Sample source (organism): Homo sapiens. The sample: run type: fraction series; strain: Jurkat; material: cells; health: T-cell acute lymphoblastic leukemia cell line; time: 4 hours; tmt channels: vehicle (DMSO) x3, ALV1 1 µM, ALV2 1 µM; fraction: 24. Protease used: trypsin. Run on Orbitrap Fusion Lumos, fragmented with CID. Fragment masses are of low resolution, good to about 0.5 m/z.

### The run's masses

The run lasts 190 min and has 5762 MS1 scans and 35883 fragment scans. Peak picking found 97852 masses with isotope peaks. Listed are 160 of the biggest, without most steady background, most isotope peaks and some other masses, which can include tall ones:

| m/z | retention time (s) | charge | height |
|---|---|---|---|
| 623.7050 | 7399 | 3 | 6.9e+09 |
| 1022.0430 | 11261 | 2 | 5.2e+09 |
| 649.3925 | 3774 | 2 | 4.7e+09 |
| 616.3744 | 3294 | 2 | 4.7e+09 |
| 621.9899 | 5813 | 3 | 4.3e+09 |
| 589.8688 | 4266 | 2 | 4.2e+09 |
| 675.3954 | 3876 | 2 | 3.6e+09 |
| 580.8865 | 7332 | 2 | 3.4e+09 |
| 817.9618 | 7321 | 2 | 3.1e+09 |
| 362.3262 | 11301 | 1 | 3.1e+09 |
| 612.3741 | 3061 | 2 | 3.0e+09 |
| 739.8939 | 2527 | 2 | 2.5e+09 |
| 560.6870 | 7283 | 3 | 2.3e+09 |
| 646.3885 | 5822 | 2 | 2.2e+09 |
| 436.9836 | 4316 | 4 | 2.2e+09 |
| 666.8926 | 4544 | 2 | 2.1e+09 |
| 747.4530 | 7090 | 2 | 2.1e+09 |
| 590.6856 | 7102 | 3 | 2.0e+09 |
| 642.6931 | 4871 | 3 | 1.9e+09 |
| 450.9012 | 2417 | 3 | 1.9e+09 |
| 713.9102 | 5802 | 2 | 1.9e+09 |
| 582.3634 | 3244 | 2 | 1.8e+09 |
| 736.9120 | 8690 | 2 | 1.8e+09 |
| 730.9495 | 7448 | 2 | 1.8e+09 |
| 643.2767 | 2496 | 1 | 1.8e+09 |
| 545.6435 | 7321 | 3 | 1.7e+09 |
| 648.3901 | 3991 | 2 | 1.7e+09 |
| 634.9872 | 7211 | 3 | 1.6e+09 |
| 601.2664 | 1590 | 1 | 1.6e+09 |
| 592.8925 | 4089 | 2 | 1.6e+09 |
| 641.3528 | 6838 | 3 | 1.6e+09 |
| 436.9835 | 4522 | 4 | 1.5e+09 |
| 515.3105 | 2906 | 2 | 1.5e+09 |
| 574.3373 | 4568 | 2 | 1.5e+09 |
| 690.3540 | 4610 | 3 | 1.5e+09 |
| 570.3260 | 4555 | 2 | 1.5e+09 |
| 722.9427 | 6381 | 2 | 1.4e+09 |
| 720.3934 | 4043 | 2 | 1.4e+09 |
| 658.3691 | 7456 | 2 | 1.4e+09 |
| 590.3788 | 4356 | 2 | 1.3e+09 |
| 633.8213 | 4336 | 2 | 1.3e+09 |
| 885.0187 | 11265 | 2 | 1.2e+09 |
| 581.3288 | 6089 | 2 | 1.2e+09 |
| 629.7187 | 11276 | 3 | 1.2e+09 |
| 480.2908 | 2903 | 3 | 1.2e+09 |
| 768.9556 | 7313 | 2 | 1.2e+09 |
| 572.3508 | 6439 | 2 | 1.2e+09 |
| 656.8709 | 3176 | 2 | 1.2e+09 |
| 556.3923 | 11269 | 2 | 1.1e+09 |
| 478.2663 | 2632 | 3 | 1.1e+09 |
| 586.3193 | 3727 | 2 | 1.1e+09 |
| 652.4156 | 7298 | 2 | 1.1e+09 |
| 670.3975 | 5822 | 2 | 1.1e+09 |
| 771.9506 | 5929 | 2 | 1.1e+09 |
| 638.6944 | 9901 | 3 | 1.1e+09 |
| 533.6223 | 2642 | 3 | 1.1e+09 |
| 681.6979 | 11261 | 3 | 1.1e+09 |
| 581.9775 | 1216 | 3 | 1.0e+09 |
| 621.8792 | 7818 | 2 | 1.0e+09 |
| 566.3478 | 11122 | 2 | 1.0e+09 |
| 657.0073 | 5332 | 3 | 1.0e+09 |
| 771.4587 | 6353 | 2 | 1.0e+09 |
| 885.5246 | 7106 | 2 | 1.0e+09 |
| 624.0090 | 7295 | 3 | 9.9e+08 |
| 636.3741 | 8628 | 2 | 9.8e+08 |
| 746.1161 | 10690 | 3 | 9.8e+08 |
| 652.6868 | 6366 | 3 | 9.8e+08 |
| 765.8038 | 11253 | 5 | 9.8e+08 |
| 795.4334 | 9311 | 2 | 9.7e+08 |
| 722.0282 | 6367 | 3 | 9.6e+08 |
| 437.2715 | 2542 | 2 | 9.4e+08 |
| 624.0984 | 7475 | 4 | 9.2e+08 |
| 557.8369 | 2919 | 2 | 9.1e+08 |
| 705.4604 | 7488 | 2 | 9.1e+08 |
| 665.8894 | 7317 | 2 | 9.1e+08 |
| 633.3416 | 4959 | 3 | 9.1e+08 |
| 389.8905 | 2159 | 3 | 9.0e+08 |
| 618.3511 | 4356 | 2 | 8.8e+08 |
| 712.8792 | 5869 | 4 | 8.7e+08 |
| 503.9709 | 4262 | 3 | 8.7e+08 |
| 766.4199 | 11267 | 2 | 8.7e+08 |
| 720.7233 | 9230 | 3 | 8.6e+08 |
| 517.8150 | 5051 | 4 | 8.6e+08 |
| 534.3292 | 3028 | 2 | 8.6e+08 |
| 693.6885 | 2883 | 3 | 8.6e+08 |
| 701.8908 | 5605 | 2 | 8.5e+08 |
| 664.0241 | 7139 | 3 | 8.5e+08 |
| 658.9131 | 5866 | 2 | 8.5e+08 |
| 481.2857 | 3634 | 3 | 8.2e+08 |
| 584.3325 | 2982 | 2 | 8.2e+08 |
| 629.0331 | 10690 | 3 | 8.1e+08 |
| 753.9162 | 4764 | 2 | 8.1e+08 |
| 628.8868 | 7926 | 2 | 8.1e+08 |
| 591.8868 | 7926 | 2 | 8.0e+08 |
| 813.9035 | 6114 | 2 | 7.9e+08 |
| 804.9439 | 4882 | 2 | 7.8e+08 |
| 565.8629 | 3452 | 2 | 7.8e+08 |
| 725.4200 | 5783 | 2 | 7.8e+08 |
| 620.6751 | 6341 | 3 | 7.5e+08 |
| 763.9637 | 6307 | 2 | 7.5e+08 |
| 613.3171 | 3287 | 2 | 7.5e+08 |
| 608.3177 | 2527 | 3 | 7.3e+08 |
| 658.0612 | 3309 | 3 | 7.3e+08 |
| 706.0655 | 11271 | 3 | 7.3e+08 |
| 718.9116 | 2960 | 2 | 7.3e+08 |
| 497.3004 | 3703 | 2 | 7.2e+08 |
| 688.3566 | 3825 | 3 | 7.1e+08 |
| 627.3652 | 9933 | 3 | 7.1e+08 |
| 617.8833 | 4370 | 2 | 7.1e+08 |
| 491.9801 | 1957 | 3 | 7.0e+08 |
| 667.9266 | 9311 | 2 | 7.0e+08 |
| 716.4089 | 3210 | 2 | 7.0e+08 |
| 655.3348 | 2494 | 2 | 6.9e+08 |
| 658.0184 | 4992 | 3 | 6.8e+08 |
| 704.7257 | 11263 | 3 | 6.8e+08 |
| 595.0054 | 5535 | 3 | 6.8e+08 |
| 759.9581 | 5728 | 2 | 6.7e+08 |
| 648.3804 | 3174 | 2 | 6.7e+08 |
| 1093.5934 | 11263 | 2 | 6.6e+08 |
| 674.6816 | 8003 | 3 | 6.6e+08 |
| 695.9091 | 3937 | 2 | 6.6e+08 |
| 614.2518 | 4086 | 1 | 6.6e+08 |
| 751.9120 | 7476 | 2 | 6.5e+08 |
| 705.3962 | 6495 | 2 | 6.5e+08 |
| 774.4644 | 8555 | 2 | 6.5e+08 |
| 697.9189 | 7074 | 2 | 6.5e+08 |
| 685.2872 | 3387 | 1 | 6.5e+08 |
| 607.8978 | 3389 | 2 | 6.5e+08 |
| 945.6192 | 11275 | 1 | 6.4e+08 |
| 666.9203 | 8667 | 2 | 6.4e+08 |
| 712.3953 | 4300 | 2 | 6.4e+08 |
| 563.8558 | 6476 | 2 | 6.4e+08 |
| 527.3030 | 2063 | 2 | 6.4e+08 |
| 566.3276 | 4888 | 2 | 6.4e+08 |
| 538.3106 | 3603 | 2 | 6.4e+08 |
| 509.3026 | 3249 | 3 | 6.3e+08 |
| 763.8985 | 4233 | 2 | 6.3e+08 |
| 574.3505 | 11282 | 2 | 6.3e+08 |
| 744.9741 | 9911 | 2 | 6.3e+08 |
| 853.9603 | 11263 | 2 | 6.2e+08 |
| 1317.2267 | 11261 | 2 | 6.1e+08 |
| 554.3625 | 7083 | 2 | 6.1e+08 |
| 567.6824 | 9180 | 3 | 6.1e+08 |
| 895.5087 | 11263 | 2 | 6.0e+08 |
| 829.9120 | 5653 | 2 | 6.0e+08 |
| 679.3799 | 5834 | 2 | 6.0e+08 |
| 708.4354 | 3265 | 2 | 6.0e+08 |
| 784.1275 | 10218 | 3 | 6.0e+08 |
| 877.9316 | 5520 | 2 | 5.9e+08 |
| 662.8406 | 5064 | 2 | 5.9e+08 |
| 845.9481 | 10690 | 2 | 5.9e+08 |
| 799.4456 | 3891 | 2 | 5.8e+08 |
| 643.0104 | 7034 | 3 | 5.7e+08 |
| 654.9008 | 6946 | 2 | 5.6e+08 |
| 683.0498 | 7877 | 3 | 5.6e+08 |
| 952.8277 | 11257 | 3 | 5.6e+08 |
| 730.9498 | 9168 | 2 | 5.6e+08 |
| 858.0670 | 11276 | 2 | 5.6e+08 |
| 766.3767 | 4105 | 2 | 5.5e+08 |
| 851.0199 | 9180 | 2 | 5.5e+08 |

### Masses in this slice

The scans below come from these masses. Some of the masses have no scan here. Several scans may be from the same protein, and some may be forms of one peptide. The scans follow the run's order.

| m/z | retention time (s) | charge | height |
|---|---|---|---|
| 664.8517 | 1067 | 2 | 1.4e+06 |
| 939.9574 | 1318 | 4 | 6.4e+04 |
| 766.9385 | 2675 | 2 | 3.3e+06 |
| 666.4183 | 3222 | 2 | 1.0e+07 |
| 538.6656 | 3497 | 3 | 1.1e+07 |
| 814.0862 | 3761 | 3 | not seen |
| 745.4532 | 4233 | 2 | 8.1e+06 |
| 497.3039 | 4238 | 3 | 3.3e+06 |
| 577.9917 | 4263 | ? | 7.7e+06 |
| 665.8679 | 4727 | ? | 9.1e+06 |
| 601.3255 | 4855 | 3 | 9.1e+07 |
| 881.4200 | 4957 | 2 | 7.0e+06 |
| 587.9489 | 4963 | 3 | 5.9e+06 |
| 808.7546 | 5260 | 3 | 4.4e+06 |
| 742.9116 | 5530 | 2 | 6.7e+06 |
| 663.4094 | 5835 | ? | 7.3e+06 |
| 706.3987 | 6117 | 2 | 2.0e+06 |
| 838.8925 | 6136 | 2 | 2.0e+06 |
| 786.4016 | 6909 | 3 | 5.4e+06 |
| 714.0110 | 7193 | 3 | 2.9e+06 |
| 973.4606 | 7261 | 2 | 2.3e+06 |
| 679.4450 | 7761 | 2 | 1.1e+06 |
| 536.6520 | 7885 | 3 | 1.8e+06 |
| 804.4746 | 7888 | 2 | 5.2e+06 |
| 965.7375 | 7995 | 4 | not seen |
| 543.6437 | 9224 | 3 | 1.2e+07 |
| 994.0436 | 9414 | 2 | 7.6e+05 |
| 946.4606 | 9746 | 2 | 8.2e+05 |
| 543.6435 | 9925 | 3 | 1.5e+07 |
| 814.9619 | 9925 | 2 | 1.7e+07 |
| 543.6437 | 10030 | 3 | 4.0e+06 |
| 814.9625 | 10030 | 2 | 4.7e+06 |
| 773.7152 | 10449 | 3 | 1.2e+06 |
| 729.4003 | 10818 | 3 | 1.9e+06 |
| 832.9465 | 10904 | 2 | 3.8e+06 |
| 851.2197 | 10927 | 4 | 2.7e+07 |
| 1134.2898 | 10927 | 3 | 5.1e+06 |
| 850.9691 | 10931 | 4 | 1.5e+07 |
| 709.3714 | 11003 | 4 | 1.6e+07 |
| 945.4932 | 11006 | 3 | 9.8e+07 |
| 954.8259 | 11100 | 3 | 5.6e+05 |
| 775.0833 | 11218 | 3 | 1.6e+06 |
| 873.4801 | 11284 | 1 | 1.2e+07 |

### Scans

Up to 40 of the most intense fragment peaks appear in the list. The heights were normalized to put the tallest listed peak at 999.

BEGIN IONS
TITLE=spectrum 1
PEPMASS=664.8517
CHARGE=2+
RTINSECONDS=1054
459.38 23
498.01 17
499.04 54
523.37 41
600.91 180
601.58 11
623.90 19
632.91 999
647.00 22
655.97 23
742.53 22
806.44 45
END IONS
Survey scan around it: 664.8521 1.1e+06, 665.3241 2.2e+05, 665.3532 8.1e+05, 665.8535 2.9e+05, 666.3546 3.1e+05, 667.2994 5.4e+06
Likeliest peptide: [TMT6plex]-TGGM[Oxidation]VDM[Oxidation]K[TMT6plex], probability 60%
Peak assignments:
523.37 y2
655.97 precursor-H2O^2+
806.44 b6

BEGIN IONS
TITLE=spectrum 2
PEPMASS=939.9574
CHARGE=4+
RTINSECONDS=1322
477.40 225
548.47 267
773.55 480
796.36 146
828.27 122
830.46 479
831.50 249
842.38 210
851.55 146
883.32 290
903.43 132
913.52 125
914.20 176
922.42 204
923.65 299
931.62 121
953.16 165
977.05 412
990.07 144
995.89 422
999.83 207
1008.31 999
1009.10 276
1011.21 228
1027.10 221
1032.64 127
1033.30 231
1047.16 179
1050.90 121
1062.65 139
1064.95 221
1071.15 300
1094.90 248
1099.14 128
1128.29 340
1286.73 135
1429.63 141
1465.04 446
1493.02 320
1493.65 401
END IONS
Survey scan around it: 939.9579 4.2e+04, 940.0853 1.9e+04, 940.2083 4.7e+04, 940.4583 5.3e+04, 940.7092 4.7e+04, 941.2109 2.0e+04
Likeliest peptide: unassigned

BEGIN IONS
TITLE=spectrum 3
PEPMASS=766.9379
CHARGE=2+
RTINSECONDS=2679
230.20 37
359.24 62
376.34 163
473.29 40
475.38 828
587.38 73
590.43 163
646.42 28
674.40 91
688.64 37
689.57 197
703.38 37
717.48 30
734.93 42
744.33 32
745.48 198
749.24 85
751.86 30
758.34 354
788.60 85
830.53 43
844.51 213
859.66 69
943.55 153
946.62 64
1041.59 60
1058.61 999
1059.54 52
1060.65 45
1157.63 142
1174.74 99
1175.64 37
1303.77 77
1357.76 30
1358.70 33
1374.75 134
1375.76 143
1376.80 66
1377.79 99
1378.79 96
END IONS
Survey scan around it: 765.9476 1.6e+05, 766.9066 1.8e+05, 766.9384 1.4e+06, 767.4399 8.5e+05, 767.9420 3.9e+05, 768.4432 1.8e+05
Likeliest peptide: [TMT6plex]-ENNSAVVDVK[TMT6plex], probability 99%
Peak assignments:
359.24 b1
376.34 y1
473.29 b2
475.38 y2
587.38 b3
590.43 y3
646.42 a4
674.40 b4
689.57 y4
717.48 a5
745.48 b5
758.34 precursor-H2O^2+
788.60 y5
844.51 b6
859.66 y6
943.55 b7
946.62 y7
1041.59 b8-NH3
1058.61 b8
1059.54 b8 isotope
1157.63 b9
1174.74 y9
1175.64 y9 isotope

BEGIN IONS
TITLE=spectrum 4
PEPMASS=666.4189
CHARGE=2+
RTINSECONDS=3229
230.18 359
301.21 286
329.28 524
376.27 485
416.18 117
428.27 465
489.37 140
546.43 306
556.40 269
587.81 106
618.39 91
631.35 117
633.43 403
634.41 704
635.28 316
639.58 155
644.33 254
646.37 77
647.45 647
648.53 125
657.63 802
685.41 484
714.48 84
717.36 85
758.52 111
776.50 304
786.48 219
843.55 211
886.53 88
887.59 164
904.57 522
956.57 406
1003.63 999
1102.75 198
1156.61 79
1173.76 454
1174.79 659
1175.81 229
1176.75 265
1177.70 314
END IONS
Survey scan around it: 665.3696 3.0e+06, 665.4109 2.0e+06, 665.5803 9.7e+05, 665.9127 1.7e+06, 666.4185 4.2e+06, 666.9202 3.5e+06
Likeliest peptide: [TMT6plex]-VVQETGIK[TMT6plex], probability 99%
Peak assignments:
301.21 a1
329.28 b1
376.27 y1
428.27 b2
489.37 y2
546.43 y3
556.40 b3
647.45 y4
648.53 y4 isotope
657.63 precursor-H2O^2+
685.41 b4
758.52 y5-H2O or a5
776.50 y5
786.48 b5
843.55 b6
886.53 y6-H2O
887.59 y6-NH3
904.57 y6
956.57 b7
1003.63 y7

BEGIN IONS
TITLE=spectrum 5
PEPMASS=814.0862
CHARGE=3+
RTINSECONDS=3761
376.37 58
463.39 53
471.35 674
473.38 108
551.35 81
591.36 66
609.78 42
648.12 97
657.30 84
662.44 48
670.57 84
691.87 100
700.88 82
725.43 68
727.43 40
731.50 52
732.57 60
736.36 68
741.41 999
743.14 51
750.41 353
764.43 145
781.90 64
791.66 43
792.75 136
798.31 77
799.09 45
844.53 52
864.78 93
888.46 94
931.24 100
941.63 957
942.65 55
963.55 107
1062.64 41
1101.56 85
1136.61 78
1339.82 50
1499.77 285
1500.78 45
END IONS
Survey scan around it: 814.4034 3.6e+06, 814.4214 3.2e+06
Likeliest peptide: [TMT6plex]-GHDLM[Oxidation]SNTPDSVPPEELK[TMT6plex], probability 90%
Peak assignments:
376.37 y1
471.35 y2-H2O or y6^2+
551.35 b8^2+
657.30 b10^2+
670.57 y10^2+
691.87 b11-H2O^2+
700.88 b11^2+
741.41 b12-H2O^2+
750.41 b12^2+
844.53 y5
941.63 y6
942.65 y6 isotope
1101.56 b8
1339.82 y10
1499.77 b12
1500.78 b12 isotope

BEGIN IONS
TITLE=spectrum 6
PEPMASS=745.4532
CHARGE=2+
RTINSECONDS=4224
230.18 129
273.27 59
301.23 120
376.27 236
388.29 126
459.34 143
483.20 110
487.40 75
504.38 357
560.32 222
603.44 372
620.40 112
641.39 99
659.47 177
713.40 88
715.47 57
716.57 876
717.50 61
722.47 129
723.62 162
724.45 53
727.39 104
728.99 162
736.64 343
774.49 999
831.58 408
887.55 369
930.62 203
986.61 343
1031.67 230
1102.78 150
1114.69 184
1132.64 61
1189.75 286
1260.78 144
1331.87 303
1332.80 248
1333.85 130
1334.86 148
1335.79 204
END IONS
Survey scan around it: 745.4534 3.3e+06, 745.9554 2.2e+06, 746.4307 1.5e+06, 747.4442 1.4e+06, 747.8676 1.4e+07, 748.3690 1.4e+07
Likeliest peptide: [TMT6plex]-ASATVDIVQK[TMT6plex], probability 99%
Peak assignments:
273.27 a1
301.23 b1
376.27 y1
388.29 b2
459.34 b3
487.40 y2-NH3
504.38 y2
560.32 b4
603.44 y3
641.39 b5-H2O
659.47 b5
716.57 y4
717.50 y4 isotope
736.64 precursor-H2O^2+
774.49 b6
831.58 y5
887.55 b7
930.62 y6
986.61 b8
1031.67 y7
1102.78 y8
1114.69 b9
1189.75 y9

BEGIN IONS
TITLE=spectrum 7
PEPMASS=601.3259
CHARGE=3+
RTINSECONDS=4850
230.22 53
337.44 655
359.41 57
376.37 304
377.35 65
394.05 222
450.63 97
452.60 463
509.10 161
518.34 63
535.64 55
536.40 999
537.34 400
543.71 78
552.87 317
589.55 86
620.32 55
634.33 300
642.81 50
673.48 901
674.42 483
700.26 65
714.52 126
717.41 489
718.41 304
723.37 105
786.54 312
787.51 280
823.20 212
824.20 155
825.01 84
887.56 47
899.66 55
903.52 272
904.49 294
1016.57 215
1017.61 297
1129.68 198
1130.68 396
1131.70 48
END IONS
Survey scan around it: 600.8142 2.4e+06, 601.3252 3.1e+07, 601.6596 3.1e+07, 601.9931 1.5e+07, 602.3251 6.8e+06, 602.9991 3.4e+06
Likeliest peptide: [TMT6plex]-QC[Carbamidomethyl]AQWLIHC[Carbamidomethyl]K[TMT6plex], probability 99%
Peak assignments:
337.44 y3^2+
376.37 y1
377.35 y1 isotope
394.05 y4^2+
450.63 y5^2+
452.60 b5^2+
509.10 b6^2+
536.40 y2
537.34 y2 isotope
543.71 y6^2+
589.55 b3
634.33 b8^2+
642.81 y8^2+
673.48 y3
674.42 y3 isotope
717.41 b4
723.37 y9^2+
786.54 y4
899.66 y5
903.52 b5
1016.57 b6
1129.68 b7

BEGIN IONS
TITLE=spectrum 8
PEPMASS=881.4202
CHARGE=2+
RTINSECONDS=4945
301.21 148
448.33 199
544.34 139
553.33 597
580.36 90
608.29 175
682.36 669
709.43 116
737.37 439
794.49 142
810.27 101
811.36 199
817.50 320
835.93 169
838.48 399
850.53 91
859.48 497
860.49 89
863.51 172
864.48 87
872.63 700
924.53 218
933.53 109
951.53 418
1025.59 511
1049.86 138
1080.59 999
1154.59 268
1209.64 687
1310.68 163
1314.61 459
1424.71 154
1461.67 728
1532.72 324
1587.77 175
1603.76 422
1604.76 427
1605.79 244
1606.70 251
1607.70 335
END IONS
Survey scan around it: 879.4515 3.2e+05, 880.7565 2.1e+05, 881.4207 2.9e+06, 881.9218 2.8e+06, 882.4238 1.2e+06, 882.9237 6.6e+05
Likeliest peptide: [TMT6plex]-AFC[Carbamidomethyl]ETLEETNYR, probability 99%
Peak assignments:
301.21 b1
448.33 b2
553.33 y4
580.36 a3
608.29 b3
682.36 y5
709.43 a4
737.37 b4
811.36 y6
838.48 b5
872.63 precursor-H2O^2+
924.53 y7
933.53 b6-H2O
951.53 b6
1025.59 y8
1080.59 b7
1154.59 y9
1209.64 b8
1310.68 b9
1314.61 y10
1424.71 b10
1461.67 y11
1587.77 b11

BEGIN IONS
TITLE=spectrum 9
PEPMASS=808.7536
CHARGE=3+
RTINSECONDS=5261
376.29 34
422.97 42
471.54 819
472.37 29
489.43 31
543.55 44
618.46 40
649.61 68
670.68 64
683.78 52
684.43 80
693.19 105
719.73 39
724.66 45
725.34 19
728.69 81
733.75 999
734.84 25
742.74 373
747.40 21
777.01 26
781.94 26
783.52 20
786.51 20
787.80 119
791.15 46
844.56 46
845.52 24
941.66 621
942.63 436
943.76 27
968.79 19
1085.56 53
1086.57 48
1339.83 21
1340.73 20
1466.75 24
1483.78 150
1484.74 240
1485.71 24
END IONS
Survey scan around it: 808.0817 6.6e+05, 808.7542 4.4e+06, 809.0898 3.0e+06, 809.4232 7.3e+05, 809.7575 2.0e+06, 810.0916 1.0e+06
Against scan 5, this peptide measures about 16.00 Da lighter. The peaks in common include that scan's y1, y5, y6, y10 and y10^2+. Moved by the same mass, divided by the ion's charge: that scan's b8 to 1085.56, b8^2+ to 543.55, b10^2+ to 649.61, b11^2+ to 693.19, b12 to 1483.78.
Likeliest peptide: [TMT6plex]-GHDLMSNTPDSVPPEELK[TMT6plex], probability 99%
Peak assignments:
376.29 y1
422.97 y5^2+
471.54 y6^2+ or y2-H2O
489.43 y2
543.55 b8^2+
618.46 y3
649.61 b10^2+
670.68 y10^2+
693.19 b11^2+
733.75 b12-H2O^2+ or b12-NH3^2+
742.74 b12^2+
747.40 y4
781.94 b13-H2O^2+
783.52 b5
791.15 b13^2+
844.56 y5
845.52 y5 isotope
941.66 y6
942.63 y6 isotope
1085.56 b8
1339.83 y10
1340.73 y10 isotope
1466.75 b12-NH3
1483.78 b12

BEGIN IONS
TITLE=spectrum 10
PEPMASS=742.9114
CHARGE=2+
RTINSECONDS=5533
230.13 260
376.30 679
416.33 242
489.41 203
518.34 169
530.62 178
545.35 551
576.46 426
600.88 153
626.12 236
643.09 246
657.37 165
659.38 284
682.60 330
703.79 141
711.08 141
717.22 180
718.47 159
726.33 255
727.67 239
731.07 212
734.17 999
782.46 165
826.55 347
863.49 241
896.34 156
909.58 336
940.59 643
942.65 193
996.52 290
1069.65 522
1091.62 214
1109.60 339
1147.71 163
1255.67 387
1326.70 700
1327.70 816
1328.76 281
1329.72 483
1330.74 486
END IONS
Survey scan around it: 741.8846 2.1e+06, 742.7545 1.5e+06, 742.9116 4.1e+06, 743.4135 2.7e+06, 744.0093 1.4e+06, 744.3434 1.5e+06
Likeliest peptide: [TMT6plex]-WQ[Deamidated]NSYSIK[TMT6plex], probability 99%
Peak assignments:
376.30 y1
416.33 b1
489.41 y2
545.35 b2
576.46 y3
659.38 b3
734.17 precursor-H2O^2+
826.55 y5
909.58 b5
940.59 y6
996.52 b6
1069.65 y7
1091.62 b7-H2O
1109.60 b7

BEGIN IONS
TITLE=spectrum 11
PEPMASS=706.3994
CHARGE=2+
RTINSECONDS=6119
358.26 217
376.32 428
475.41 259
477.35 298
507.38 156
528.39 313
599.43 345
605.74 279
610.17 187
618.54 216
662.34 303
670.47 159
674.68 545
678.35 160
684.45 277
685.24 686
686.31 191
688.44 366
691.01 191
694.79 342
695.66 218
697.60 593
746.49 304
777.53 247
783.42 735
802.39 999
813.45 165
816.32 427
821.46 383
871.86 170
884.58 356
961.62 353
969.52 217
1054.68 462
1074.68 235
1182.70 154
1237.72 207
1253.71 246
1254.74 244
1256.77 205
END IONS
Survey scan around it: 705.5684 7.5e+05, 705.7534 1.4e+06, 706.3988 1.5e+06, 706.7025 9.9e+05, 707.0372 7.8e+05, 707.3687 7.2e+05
Likeliest peptide: [TMT6plex]-QGLAFSQIYR, probability 99%
Peak assignments:
358.26 b1
528.39 b3
599.43 b4
697.60 precursor-H2O^2+
746.49 b5
813.45 y6
884.58 y7
961.62 b7
1054.68 y9
1074.68 b8
1237.72 b9

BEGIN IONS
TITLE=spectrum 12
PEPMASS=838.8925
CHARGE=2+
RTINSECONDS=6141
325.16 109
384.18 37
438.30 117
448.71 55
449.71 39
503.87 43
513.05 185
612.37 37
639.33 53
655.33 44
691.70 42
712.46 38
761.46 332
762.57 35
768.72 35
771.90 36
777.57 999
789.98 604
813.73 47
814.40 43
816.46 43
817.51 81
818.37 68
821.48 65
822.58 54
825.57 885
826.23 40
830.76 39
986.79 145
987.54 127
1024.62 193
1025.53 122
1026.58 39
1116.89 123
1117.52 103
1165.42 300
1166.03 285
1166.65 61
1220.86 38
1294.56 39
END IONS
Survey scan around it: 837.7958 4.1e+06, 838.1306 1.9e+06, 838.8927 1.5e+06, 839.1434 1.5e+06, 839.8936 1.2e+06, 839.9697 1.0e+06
Likeliest peptide: no peptide assigned

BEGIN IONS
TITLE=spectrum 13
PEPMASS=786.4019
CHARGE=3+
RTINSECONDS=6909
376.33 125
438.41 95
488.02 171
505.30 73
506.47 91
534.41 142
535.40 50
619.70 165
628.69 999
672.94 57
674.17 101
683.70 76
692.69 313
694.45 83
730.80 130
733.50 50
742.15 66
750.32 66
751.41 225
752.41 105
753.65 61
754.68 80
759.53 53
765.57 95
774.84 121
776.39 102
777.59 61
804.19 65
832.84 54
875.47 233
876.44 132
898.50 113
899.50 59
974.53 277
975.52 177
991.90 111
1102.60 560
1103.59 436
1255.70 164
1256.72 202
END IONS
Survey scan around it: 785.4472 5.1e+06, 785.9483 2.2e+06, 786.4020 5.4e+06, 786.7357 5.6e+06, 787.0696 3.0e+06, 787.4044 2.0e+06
Likeliest peptide: [TMT6plex]-ENSSEVVQPFLM[Oxidation]GC[Carbamidomethyl]GTK[TMT6plex], probability 99%
Peak assignments:
376.33 y1
438.41 b6^2+
488.02 b7^2+
506.47 y7^2+
534.41 y3
535.40 y3 isotope
628.69 y9^2+
674.17 b10^2+
692.69 y10^2+
694.45 y4
730.80 b11^2+
742.15 y11^2+
751.41 y5
752.41 y5 isotope
776.39 b5
777.59 b5 isotope
804.19 b12^2+
875.47 b6
876.44 b6 isotope
898.50 y6
974.53 b7
975.52 b7 isotope
1102.60 b8
1103.59 b8 isotope
1255.70 y9

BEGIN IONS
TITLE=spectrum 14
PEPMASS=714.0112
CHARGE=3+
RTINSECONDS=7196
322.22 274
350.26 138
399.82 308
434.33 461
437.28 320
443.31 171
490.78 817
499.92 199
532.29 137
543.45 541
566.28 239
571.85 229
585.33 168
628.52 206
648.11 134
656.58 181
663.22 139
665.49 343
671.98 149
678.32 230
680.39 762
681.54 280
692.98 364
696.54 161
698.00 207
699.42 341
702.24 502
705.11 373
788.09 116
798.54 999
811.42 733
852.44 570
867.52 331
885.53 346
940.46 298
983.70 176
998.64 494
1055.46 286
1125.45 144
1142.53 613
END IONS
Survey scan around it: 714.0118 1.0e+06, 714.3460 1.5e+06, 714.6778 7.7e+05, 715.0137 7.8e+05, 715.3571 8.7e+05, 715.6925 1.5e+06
Likeliest peptide: [TMT6plex]-QNLNVSLSDEMNEDFR, probability 99%
Peak assignments:
322.22 y2
350.26 b4^2+
437.28 y3
443.31 b6^2+
499.92 b7^2+
543.45 b8^2+
566.28 y4
571.85 y9^2+
585.33 b3
628.52 y10^2+
656.58 b10-H2O^2+
665.49 b10^2+
671.98 y11^2+
680.39 y5
681.54 y5 isotope
699.42 b4
788.09 b12^2+
798.54 b5
811.42 y6
852.44 b13^2+
867.52 b6-H2O
885.53 b6
940.46 y7
983.70 b15^2+
998.64 b7
1055.46 y8
1125.45 y9-NH3
1142.53 y9

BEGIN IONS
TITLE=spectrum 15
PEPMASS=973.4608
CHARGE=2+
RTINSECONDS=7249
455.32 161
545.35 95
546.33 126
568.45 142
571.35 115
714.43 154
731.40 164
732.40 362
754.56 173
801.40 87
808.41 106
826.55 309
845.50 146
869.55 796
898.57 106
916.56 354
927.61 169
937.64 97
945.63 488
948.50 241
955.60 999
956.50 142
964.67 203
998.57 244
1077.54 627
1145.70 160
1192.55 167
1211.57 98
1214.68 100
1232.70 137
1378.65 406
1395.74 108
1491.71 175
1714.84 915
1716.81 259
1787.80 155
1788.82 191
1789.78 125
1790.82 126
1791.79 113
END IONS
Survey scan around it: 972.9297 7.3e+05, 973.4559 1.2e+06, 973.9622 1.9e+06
Likeliest peptide: [TMT6plex]-PQLGEDEFSYGFDGR, probability 99%
Peak assignments:
455.32 b2
568.45 b3
714.43 y6
754.56 b5
801.40 y7
869.55 b6
948.50 y8
964.67 precursor-H2O^2+
998.57 b7
1077.54 y9
1145.70 b8
1192.55 y10
1214.68 b9-H2O
1232.70 b9
1378.65 y12
1395.74 b10
1491.71 y13
1714.84 b13

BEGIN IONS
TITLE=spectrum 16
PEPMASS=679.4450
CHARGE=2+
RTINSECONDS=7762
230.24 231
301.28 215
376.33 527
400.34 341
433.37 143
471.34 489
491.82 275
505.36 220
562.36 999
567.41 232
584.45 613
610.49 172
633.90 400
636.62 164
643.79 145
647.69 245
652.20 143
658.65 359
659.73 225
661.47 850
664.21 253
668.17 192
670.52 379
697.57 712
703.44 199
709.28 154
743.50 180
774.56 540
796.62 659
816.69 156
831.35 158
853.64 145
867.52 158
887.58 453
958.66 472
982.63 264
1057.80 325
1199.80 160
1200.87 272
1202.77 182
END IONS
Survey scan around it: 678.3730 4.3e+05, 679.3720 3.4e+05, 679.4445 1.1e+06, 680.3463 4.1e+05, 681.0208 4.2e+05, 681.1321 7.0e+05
Likeliest peptide: [TMT6plex]-AVALLVGEK[TMT6plex], probability 99%
Peak assignments:
301.28 b1
376.33 y1
400.34 b2
471.34 b3
505.36 y2
562.36 y3
584.45 b4
661.47 y4
670.52 precursor-H2O^2+
697.57 b5
774.56 y5
796.62 b6
853.64 b7
887.58 y6
958.66 y7
982.63 b8
1057.80 y8

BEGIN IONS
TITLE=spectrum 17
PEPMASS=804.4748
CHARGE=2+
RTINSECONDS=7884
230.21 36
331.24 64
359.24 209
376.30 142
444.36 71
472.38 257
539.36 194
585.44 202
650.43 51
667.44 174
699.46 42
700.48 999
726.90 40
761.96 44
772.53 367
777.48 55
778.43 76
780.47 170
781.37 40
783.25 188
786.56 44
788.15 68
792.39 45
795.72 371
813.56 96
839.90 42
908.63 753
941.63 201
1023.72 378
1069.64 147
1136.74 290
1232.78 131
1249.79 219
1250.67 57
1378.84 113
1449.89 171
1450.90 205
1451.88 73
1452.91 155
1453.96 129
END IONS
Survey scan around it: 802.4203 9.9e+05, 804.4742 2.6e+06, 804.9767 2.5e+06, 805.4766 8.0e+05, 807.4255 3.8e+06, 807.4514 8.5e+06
Likeliest peptide: [TMT6plex]-EIIDLQQYK[TMT6plex], probability 99%
Peak assignments:
331.24 a1
359.24 b1
376.30 y1
444.36 a2
472.38 b2
539.36 y2
585.44 b3
650.43 y3-NH3
667.44 y3
700.48 b4
777.48 y4-H2O
778.43 y4-NH3
795.72 precursor-H2O^2+
813.56 b5
908.63 y5
941.63 b6
1023.72 y6
1069.64 b7
1136.74 y7
1232.78 b8
1249.79 y8
1250.67 y8 isotope

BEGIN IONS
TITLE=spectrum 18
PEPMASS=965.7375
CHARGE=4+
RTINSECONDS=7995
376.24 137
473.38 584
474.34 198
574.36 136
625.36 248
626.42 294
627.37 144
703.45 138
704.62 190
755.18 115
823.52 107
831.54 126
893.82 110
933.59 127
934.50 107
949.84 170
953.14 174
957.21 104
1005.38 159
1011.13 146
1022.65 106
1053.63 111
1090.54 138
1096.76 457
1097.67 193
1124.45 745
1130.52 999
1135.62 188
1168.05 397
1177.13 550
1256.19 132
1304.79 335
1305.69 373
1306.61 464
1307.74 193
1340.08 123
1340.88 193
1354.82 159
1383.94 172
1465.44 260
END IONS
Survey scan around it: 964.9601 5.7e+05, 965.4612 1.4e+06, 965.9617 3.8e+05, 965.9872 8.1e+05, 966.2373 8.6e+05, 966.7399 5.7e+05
Likeliest peptide: no confident match

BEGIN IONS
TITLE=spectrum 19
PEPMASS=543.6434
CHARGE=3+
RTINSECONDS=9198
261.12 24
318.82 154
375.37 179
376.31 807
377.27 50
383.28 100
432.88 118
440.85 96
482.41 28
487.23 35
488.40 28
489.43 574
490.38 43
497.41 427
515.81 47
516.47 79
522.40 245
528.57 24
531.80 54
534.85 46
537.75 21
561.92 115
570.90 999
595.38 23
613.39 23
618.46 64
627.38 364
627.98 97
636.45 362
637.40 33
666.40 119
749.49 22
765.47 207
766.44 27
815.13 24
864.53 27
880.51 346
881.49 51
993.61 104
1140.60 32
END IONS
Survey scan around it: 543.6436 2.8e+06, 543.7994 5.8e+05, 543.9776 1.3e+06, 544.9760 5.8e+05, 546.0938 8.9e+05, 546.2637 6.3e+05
Likeliest peptide: [TMT6plex]-AMYAVDLM[Oxidation]LK[TMT6plex], probability 99%
Peak assignments:
318.82 y3^2+
375.37 y4^2+
376.31 y1
377.27 y1 isotope
383.28 b5^2+
432.88 y5^2+
440.85 b6^2+
482.41 y6^2+
489.43 y2
490.38 y2 isotope
497.41 b7^2+
537.75 precursor-H2O^3+
561.92 b8-H2O^2+
570.90 b8^2+
595.38 b3
627.38 b9^2+
636.45 y3
637.40 y3 isotope
666.40 b4
749.49 y4
765.47 b5
766.44 b5 isotope
864.53 y5
880.51 b6
881.49 b6 isotope
993.61 b7
1140.60 b8

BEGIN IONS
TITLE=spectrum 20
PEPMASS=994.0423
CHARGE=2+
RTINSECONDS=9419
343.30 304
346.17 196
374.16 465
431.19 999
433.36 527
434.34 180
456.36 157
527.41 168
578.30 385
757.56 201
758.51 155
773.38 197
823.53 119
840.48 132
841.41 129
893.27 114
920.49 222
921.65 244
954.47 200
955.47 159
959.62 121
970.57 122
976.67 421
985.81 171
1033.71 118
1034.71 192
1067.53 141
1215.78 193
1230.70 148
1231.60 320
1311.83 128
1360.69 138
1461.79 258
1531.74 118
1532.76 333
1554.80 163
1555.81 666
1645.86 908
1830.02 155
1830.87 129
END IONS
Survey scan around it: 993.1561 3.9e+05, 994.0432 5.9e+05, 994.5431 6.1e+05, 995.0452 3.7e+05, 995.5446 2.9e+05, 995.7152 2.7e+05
Likeliest peptide: [TMT6plex]-LIATEYLNYEDGK[TMT6plex], probability 99%
Peak assignments:
343.30 b1
433.36 y2
434.34 y2 isotope
456.36 b2
527.41 b3
757.56 b5
840.48 y5
920.49 b6
954.47 y6
1033.71 b7
1067.53 y7
1230.70 y8
1531.74 y11
1554.80 b11

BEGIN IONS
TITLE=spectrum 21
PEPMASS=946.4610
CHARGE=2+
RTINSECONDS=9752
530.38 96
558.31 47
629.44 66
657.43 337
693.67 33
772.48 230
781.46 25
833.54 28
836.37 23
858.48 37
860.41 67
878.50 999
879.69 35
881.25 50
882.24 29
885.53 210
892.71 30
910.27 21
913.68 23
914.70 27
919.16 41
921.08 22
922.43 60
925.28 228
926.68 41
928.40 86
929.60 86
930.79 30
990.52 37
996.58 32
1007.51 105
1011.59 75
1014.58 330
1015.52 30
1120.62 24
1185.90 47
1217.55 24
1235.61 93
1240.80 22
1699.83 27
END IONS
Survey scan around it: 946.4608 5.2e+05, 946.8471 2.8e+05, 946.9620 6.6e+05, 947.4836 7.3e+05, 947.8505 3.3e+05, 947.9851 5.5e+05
Likeliest peptide: unidentified

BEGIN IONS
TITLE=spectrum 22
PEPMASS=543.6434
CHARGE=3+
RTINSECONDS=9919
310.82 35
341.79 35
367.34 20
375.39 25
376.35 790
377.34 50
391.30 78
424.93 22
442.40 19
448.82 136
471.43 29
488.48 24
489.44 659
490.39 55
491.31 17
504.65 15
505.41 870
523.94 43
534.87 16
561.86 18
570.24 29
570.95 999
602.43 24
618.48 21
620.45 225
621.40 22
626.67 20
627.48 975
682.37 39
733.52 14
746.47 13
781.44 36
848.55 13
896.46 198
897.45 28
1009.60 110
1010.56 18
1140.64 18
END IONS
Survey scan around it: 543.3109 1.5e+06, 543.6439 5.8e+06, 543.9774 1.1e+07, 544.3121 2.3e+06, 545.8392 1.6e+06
The same precursor as scan 19, but 12 min later. A modification may sit on another residue here, which would move the fragments between the two sites. Recurring here: scan 19's b8, b8^2+, b9^2+, y1 and y2.
Likeliest peptide: [TMT6plex]-AM[Oxidation]YAVDLMLK[TMT6plex], probability 99%
Peak assignments:
310.82 y3^2+
376.35 y1
377.34 y1 isotope
391.30 b5^2+
424.93 y5^2+
448.82 b6^2+
471.43 y2-H2O
489.44 y2
490.39 y2 isotope
505.41 b7^2+
570.95 b8^2+
602.43 y3-H2O
618.48 b9-H2O^2+
620.45 y3
621.40 y3 isotope
627.48 b9^2+
682.37 b4
733.52 y4
781.44 b5
848.55 y5
896.46 b6
897.45 b6 isotope
1009.60 b7
1010.56 b7 isotope
1140.64 b8

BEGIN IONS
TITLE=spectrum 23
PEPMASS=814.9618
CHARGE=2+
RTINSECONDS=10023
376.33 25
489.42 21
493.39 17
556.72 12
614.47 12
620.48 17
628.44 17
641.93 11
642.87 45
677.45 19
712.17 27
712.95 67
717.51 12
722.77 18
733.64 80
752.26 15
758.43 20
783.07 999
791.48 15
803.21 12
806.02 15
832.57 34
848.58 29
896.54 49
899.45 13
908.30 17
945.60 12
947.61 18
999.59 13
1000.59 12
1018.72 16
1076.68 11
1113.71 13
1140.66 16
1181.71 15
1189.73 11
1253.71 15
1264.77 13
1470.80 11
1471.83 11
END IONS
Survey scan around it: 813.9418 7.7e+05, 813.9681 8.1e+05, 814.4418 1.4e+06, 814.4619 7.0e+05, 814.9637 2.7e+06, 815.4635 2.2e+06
The same neutral mass as scan 19, in a different charge state, but 14 min later. A modification may sit on another residue here, which would move the fragments between the two sites. The peaks in common include scan 19's b8, y1 and y2.
Likeliest peptide: [TMT6plex]-AM[Oxidation]YAVDLMLK[TMT6plex], probability 90%
Peak assignments:
376.33 y1
489.42 y2
620.48 y3
733.64 y4
848.58 y5
896.54 b6
1140.66 b8
1253.71 b9

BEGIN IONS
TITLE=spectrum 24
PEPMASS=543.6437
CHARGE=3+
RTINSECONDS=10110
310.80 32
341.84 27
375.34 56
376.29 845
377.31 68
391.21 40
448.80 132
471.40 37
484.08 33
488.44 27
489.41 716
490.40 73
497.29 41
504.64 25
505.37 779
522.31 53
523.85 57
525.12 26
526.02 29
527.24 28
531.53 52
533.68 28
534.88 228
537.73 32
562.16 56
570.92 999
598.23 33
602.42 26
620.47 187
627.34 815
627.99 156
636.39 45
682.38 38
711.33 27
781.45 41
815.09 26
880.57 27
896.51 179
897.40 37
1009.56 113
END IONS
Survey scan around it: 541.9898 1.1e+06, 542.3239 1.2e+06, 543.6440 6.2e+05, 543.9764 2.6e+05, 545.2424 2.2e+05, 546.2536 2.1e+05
The same neutral mass as scan 23, in a different charge state. Shared peaks include scan 23's b6, y1, y2 and y3.
Likeliest peptide: [TMT6plex]-AM[Oxidation]YAVDLMLK[TMT6plex], probability 99%
Peak assignments:
310.80 y3^2+
376.29 y1
377.31 y1 isotope
391.21 b5^2+
448.80 b6^2+
471.40 y2-H2O
489.41 y2
490.40 y2 isotope
505.37 b7^2+
570.92 b8^2+
602.42 y3-H2O
620.47 y3
627.34 b9^2+
682.38 b4
781.45 b5
896.51 b6
897.40 b6 isotope
1009.56 b7

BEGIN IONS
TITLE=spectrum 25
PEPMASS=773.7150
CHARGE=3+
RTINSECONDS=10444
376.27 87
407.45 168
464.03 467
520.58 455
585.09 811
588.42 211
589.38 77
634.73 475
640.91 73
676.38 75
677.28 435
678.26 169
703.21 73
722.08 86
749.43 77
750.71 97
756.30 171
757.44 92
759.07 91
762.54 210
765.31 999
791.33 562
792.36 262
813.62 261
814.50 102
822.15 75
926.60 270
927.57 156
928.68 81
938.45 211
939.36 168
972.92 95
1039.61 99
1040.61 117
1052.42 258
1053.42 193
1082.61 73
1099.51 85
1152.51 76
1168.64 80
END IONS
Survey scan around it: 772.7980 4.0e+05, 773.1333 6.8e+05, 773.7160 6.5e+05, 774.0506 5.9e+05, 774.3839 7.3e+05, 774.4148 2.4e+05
Likeliest peptide: [TMT6plex]-VMQPQILEVNFN[Deamidated]PDC[Carbamidomethyl]ER, probability 45% or [TMT6plex]-VMQPQILEVNFNPDC[Carbamidomethyl]ER[Deamidated], probability 10%
These differ only in where the modification sits.
Peak assignments, taking the likeliest candidate:
407.45 b5^2+
464.03 b6^2+ or y3
520.58 b7^2+
585.09 b8^2+
588.42 b3
589.38 b3 isotope
634.73 b9^2+
640.91 y10^2+
676.38 y5
765.31 b11^2+
791.33 y6
792.36 y6 isotope
813.62 b12-H2O^2+ or b5
926.60 b6
927.57 b6 isotope
938.45 y7
1039.61 b7
1052.42 y8
1053.42 y8 isotope
1168.64 b8

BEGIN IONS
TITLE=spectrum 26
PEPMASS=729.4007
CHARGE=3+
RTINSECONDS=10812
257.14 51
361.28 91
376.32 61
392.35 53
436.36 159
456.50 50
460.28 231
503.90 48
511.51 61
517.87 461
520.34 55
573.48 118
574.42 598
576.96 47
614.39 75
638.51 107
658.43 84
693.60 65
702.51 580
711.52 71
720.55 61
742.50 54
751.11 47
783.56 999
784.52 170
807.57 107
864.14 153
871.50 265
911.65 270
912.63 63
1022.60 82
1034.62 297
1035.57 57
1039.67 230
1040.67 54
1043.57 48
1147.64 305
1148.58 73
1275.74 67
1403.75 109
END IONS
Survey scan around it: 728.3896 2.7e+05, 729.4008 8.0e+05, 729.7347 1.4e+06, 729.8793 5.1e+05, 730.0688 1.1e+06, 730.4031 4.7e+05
Likeliest peptide: [TMT6plex]-MPGVQEYIQQPILN[Deamidated]GLR, probability 95%
Peak assignments:
361.28 b1
392.35 y7^2+
436.36 b6^2+
456.50 y8^2+
460.28 y4
511.51 y9-H2O^2+
517.87 b7^2+
520.34 y9^2+
573.48 y5
574.42 b8^2+
576.96 y10^2+
614.39 b4
638.51 b9^2+
658.43 y11^2+
693.60 b10-H2O^2+
702.51 b10^2+
742.50 b5
751.11 b11^2+
783.56 y7
784.52 y7 isotope
807.57 b12^2+
864.14 b13^2+
871.50 b6
911.65 y8
1022.60 y9-NH3
1034.62 b7
1035.57 b7 isotope
1039.67 y9
1040.67 y9 isotope
1147.64 b8
1148.58 b8 isotope
1275.74 b9
1403.75 b10

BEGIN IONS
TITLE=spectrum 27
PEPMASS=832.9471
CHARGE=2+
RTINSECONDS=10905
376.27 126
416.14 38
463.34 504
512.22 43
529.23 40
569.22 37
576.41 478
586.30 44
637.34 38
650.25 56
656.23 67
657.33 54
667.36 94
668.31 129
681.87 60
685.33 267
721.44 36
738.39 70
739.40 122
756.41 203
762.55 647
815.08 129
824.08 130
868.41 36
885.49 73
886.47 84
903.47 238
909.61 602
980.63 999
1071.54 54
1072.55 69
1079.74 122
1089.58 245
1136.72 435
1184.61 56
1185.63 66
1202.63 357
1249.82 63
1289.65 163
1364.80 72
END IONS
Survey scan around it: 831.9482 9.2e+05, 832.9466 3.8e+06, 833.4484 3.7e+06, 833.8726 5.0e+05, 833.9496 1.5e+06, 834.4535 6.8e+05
Likeliest peptide: NGEDLGVAFWISK[TMT6plex], probability 99%
Peak assignments:
376.27 y1
416.14 b4
463.34 y2
512.22 b5-NH3
529.23 b5
569.22 b6-NH3
576.41 y3
586.30 b6
667.36 b7-H2O
668.31 b7-NH3
685.33 b7
738.39 b8-H2O
739.40 b8-NH3
756.41 b8
762.55 y4
824.08 precursor-H2O^2+
885.49 b9-H2O
886.47 b9-NH3
903.47 b9
909.61 y5
980.63 y6
1071.54 b10-H2O
1072.55 b10-NH3
1079.74 y7
1089.58 b10
1136.72 y8
1184.61 b11-H2O
1185.63 b11-NH3
1202.63 b11
1249.82 y9
1289.65 b12
1364.80 y10

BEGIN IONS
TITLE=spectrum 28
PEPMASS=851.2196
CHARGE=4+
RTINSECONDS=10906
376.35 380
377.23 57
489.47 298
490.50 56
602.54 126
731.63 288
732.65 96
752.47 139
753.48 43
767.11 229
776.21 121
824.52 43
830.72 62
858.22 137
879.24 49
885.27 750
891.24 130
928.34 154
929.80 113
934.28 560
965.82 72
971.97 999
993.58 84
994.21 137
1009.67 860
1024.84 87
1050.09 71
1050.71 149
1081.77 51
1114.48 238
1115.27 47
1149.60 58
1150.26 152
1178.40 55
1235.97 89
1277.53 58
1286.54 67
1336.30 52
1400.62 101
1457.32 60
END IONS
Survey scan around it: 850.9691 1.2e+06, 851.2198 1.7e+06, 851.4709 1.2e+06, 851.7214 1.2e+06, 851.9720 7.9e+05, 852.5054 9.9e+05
Likeliest peptide: [TMT6plex]-NYSGTPPPALHEGPPLQLQAGDTVELLK[TMT6plex] with an M+1 precursor, probability 85% or [TMT6plex]-N[Deamidated]YSGTPPPALHEGPPLQLQAGDTVELLK[TMT6plex], probability 10%
A deamidated peptide is hard to tell from a heavier isotope of the unmodified one.
Peak assignments, taking the likeliest candidate:
376.35 y1
377.23 y1 isotope
489.47 y2
490.50 y2 isotope
602.54 y3
731.63 y4
732.65 y4 isotope
752.47 b5
753.48 b5 isotope
776.21 b13^2+
824.52 b14^2+
830.72 y5
929.80 b16^2+
965.82 y26^3+
993.58 b17^2+
1050.09 b18^2+
1149.60 b20^2+
1178.40 b21^2+
1235.97 b22^2+
1286.54 b23^2+
1400.62 b25^2+

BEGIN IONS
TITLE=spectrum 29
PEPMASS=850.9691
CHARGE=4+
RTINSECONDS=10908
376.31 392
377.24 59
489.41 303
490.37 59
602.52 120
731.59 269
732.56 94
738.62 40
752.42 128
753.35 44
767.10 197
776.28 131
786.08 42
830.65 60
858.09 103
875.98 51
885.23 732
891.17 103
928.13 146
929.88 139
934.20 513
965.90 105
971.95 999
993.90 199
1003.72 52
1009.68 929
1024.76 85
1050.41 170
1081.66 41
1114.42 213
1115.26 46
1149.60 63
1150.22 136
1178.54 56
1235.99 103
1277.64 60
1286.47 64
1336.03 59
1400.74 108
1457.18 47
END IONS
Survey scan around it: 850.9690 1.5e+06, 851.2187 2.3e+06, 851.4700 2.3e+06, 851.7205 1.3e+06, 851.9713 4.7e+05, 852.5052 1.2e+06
Likeliest peptide: [TMT6plex]-NYSGTPPPALHEGPPLQLQAGDTVELLK[TMT6plex], probability 99%
Peak assignments:
376.31 y1
377.24 y1 isotope
489.41 y2
602.52 y3
731.59 y4
732.56 y4 isotope
752.42 b5
753.35 b5 isotope
776.28 b13^2+
830.65 y5
929.88 b16^2+
965.90 y26^3+
993.90 b17^2+
1050.41 b18^2+
1114.42 b19^2+
1149.60 b20^2+
1235.99 b22^2+
1286.47 b23^2+
1336.03 b24^2+

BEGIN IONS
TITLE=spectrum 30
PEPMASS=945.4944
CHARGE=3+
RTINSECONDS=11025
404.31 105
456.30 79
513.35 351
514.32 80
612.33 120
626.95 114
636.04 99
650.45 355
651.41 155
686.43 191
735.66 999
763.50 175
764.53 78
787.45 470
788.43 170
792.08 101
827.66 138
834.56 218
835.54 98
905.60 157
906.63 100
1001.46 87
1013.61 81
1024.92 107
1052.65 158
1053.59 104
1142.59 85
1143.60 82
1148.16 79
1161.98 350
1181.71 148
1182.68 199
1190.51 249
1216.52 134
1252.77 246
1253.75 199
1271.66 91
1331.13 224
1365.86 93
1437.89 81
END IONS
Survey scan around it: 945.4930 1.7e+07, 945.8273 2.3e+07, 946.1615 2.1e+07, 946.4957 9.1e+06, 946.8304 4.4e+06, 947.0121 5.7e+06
Likeliest peptide: [TMT6plex]-SSPGQTPEEGAQALAEFAALHGPALR, probability 99%
Peak assignments:
404.31 b2
456.30 y4
513.35 y5
514.32 y5 isotope
626.95 y12^2+
636.04 b11^2+
650.45 y6
651.41 y6 isotope
686.43 b5
735.66 b13^2+
763.50 y7
764.53 y7 isotope
787.45 b6
788.43 b6 isotope
792.08 b14^2+
827.66 b15^2+
834.56 y8
835.54 y8 isotope
905.60 y9
906.63 y9 isotope
1001.46 b18^2+
1013.61 b8
1024.92 y20^2+
1052.65 y10
1053.59 y10 isotope
1142.59 b9
1161.98 b21^2+
1181.71 y11
1182.68 b10-NH3
1190.51 b22^2+
1216.52 y24^2+
1252.77 y12
1253.75 y12 isotope
1331.13 b25^2+
1365.86 y13

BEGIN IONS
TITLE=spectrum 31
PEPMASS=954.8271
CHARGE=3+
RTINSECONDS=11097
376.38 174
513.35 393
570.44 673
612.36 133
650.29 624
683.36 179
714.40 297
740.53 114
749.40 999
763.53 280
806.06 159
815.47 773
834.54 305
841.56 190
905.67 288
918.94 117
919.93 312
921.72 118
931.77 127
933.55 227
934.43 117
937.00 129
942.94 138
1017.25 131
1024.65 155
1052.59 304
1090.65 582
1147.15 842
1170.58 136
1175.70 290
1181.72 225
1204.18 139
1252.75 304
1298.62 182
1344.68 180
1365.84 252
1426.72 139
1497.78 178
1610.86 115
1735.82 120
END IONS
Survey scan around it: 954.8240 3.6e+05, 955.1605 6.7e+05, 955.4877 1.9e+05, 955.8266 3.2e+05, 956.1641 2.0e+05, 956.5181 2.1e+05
Likeliest peptide: [TMT6plex]-S[Formyl]SPGQTPEEGAQALAEFAALHGPALR, probability 40% or [TMT6plex]-SS[Formyl]PGQTPEEGAQALAEFAALHGPALR, probability 40%
These differ only in where the modification sits.
Peak assignments, taking the likeliest candidate:
513.35 y5
650.29 y6
683.36 y13^2+
714.40 b5
740.53 b13-H2O^2+
749.40 b13^2+
763.53 y7
806.06 b14^2+
815.47 b6
834.54 y8
841.56 b15^2+
905.67 y9
1024.65 y20^2+
1052.59 y10
1170.58 b9
1175.70 b21^2+
1181.72 y11
1204.18 b22^2+
1252.75 y12
1298.62 b11
1344.68 b25^2+
1365.84 y13
1426.72 b12
1497.78 b13
1610.86 b14

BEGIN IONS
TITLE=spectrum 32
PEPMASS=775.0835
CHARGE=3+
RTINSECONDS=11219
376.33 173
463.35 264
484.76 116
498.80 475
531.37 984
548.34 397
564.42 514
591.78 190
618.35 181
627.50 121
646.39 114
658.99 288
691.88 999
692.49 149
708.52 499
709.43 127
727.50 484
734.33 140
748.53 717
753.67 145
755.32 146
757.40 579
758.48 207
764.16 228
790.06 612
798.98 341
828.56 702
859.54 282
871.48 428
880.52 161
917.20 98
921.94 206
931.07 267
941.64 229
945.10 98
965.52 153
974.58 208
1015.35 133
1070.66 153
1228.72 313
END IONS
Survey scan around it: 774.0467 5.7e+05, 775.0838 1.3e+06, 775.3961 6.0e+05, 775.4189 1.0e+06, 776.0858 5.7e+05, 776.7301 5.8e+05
Likeliest peptide: [TMT6plex]-C[Carbamidomethyl]IGEVAHVSAEITYTSK[TMT6plex], probability 99%
Peak assignments:
376.33 y1
463.35 y2
498.80 b7^2+
548.34 b8^2+
564.42 y3
591.78 b9^2+
618.35 b10-H2O^2+
627.50 b10^2+
691.88 b11^2+
727.50 y4
748.53 b12^2+
790.06 b13-H2O^2+
798.98 b13^2+
828.56 y5
859.54 b6
871.48 b14-H2O^2+
880.52 b14^2+
921.94 b15-H2O^2+
931.07 b15^2+
941.64 y6
965.52 b16-H2O^2+
974.58 b16^2+
1070.66 y7
1228.72 y9

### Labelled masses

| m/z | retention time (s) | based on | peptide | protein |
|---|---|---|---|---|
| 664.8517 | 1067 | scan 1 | [TMT6plex]-TGGM[Oxidation]VDM[Oxidation]K[TMT6plex] (uncertain) | C9orf78, if the peptide is right |
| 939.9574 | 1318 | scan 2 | unassigned | - |
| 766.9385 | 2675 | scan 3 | [TMT6plex]-ENNSAVVDVK[TMT6plex] | CEP192 |
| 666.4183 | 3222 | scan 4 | [TMT6plex]-VVQETGIK[TMT6plex] | INTS6 |
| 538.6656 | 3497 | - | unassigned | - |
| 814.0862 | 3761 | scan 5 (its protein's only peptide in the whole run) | [TMT6plex]-GHDLM[Oxidation]SNTPDSVPPEELK[TMT6plex] | DARS2 (rests on one peptide) |
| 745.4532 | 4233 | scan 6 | [TMT6plex]-ASATVDIVQK[TMT6plex] | AP4B1 |
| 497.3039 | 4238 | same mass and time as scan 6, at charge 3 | [TMT6plex]-ASATVDIVQK[TMT6plex] | AP4B1 |
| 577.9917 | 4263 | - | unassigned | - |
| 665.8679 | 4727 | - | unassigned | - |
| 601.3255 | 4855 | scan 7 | [TMT6plex]-QC[Carbamidomethyl]AQWLIHC[Carbamidomethyl]K[TMT6plex] | VAV3 |
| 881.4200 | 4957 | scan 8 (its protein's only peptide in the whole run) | [TMT6plex]-AFC[Carbamidomethyl]ETLEETNYR | SNX16 (rests on one peptide) |
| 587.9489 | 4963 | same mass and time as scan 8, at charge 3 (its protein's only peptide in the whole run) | [TMT6plex]-AFC[Carbamidomethyl]ETLEETNYR | SNX16 (rests on one peptide) |
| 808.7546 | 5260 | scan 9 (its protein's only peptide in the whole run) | [TMT6plex]-GHDLMSNTPDSVPPEELK[TMT6plex] | DARS2 (rests on one peptide) |
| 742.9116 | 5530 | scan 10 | [TMT6plex]-WQ[Deamidated]NSYSIK[TMT6plex] | UBE2V2 (or a close relative) |
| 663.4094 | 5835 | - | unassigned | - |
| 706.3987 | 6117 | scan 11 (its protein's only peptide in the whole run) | [TMT6plex]-QGLAFSQIYR | NCOA2 (rests on one peptide) |
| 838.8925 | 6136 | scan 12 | unassigned | - |
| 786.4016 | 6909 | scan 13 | [TMT6plex]-ENSSEVVQPFLM[Oxidation]GC[Carbamidomethyl]GTK[TMT6plex] | MON2 |
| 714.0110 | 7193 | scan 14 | [TMT6plex]-QNLNVSLSDEMNEDFR | CEP192 |
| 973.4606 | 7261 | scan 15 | [TMT6plex]-PQLGEDEFSYGFDGR | HNRNPUL2 |
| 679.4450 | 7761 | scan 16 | [TMT6plex]-AVALLVGEK[TMT6plex] | C9orf78 |
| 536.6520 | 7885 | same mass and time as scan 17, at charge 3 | [TMT6plex]-EIIDLQQYK[TMT6plex] | VAV3 |
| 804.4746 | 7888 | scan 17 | [TMT6plex]-EIIDLQQYK[TMT6plex] | VAV3 |
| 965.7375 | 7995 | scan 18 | unassigned | - |
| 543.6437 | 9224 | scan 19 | [TMT6plex]-AMYAVDLM[Oxidation]LK[TMT6plex] | TTLL12 |
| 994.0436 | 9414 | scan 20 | [TMT6plex]-LIATEYLNYEDGK[TMT6plex] | MARS1 |
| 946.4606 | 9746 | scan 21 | unassigned | - |
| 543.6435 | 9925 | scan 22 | [TMT6plex]-AM[Oxidation]YAVDLMLK[TMT6plex] | TTLL12 |
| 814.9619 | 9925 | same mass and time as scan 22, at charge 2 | [TMT6plex]-AM[Oxidation]YAVDLMLK[TMT6plex] | TTLL12 |
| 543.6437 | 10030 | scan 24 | [TMT6plex]-AM[Oxidation]YAVDLMLK[TMT6plex] | TTLL12 |
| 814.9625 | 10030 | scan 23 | [TMT6plex]-AM[Oxidation]YAVDLMLK[TMT6plex] | TTLL12 |
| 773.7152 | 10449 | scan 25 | [TMT6plex]-VMQPQILEVNFN[Deamidated]PDC[Carbamidomethyl]ER (only a guess) | TTLL12, if the peptide is right |
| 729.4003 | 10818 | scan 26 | [TMT6plex]-MPGVQEYIQQPILN[Deamidated]GLR | AP4B1 |
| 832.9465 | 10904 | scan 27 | NGEDLGVAFWISK[TMT6plex] | HNRNPUL2 |
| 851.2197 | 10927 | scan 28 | [TMT6plex]-NYSGTPPPALHEGPPLQLQAGDTVELLK[TMT6plex] with an M+1 precursor | VAV3 |
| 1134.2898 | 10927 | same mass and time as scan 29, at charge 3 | [TMT6plex]-NYSGTPPPALHEGPPLQLQAGDTVELLK[TMT6plex] | VAV3 |
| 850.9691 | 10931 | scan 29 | [TMT6plex]-NYSGTPPPALHEGPPLQLQAGDTVELLK[TMT6plex] | VAV3 |
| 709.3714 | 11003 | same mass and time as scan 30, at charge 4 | [TMT6plex]-SSPGQTPEEGAQALAEFAALHGPALR | TTLL12 |
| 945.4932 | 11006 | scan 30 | [TMT6plex]-SSPGQTPEEGAQALAEFAALHGPALR | TTLL12 |
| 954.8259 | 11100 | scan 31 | [TMT6plex]-S[Formyl]SPGQTPEEGAQALAEFAALHGPALR (site uncertain) | TTLL12 |
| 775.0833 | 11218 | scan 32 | [TMT6plex]-C[Carbamidomethyl]IGEVAHVSAEITYTSK[TMT6plex] | ACOT7 (or a close relative) |
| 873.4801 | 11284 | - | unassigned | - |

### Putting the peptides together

- Scans 3 and 14: 2 peptides of Centrosomal protein of 192 kDa (CEP192, Q8TEP8). These scans cover residues 494-509 and 871-880 of its 2537 residues.
- Scans 6 and 26: 2 peptides of AP-4 complex subunit beta-1 (AP4B1, Q9Y6B7). These scans cover residues 56-65 and 114-130 of its 739 residues.
- Scans 7, 17, 28 and 29: 3 peptides of Guanine nucleotide exchange factor VAV3 (VAV3, Q9UKW4). These scans cover residues 6-15, 443-451 and 602-629 of its 847 residues.
- Scans 15 and 27: 2 peptides of Heterogeneous nuclear ribonucleoprotein U-like protein 2 (HNRNPUL2, Q1KMD3). These scans cover residues 325-339 and 379-391 of its 747 residues.
- Scans 19, 22, 23, 24, 30 and 31: 2 peptides of Tubulin--tyrosine ligase-like protein 12 (TTLL12, Q14166). These scans cover residues 15-40 and 579-588 of its 644 residues. Scan 25 may belong here too.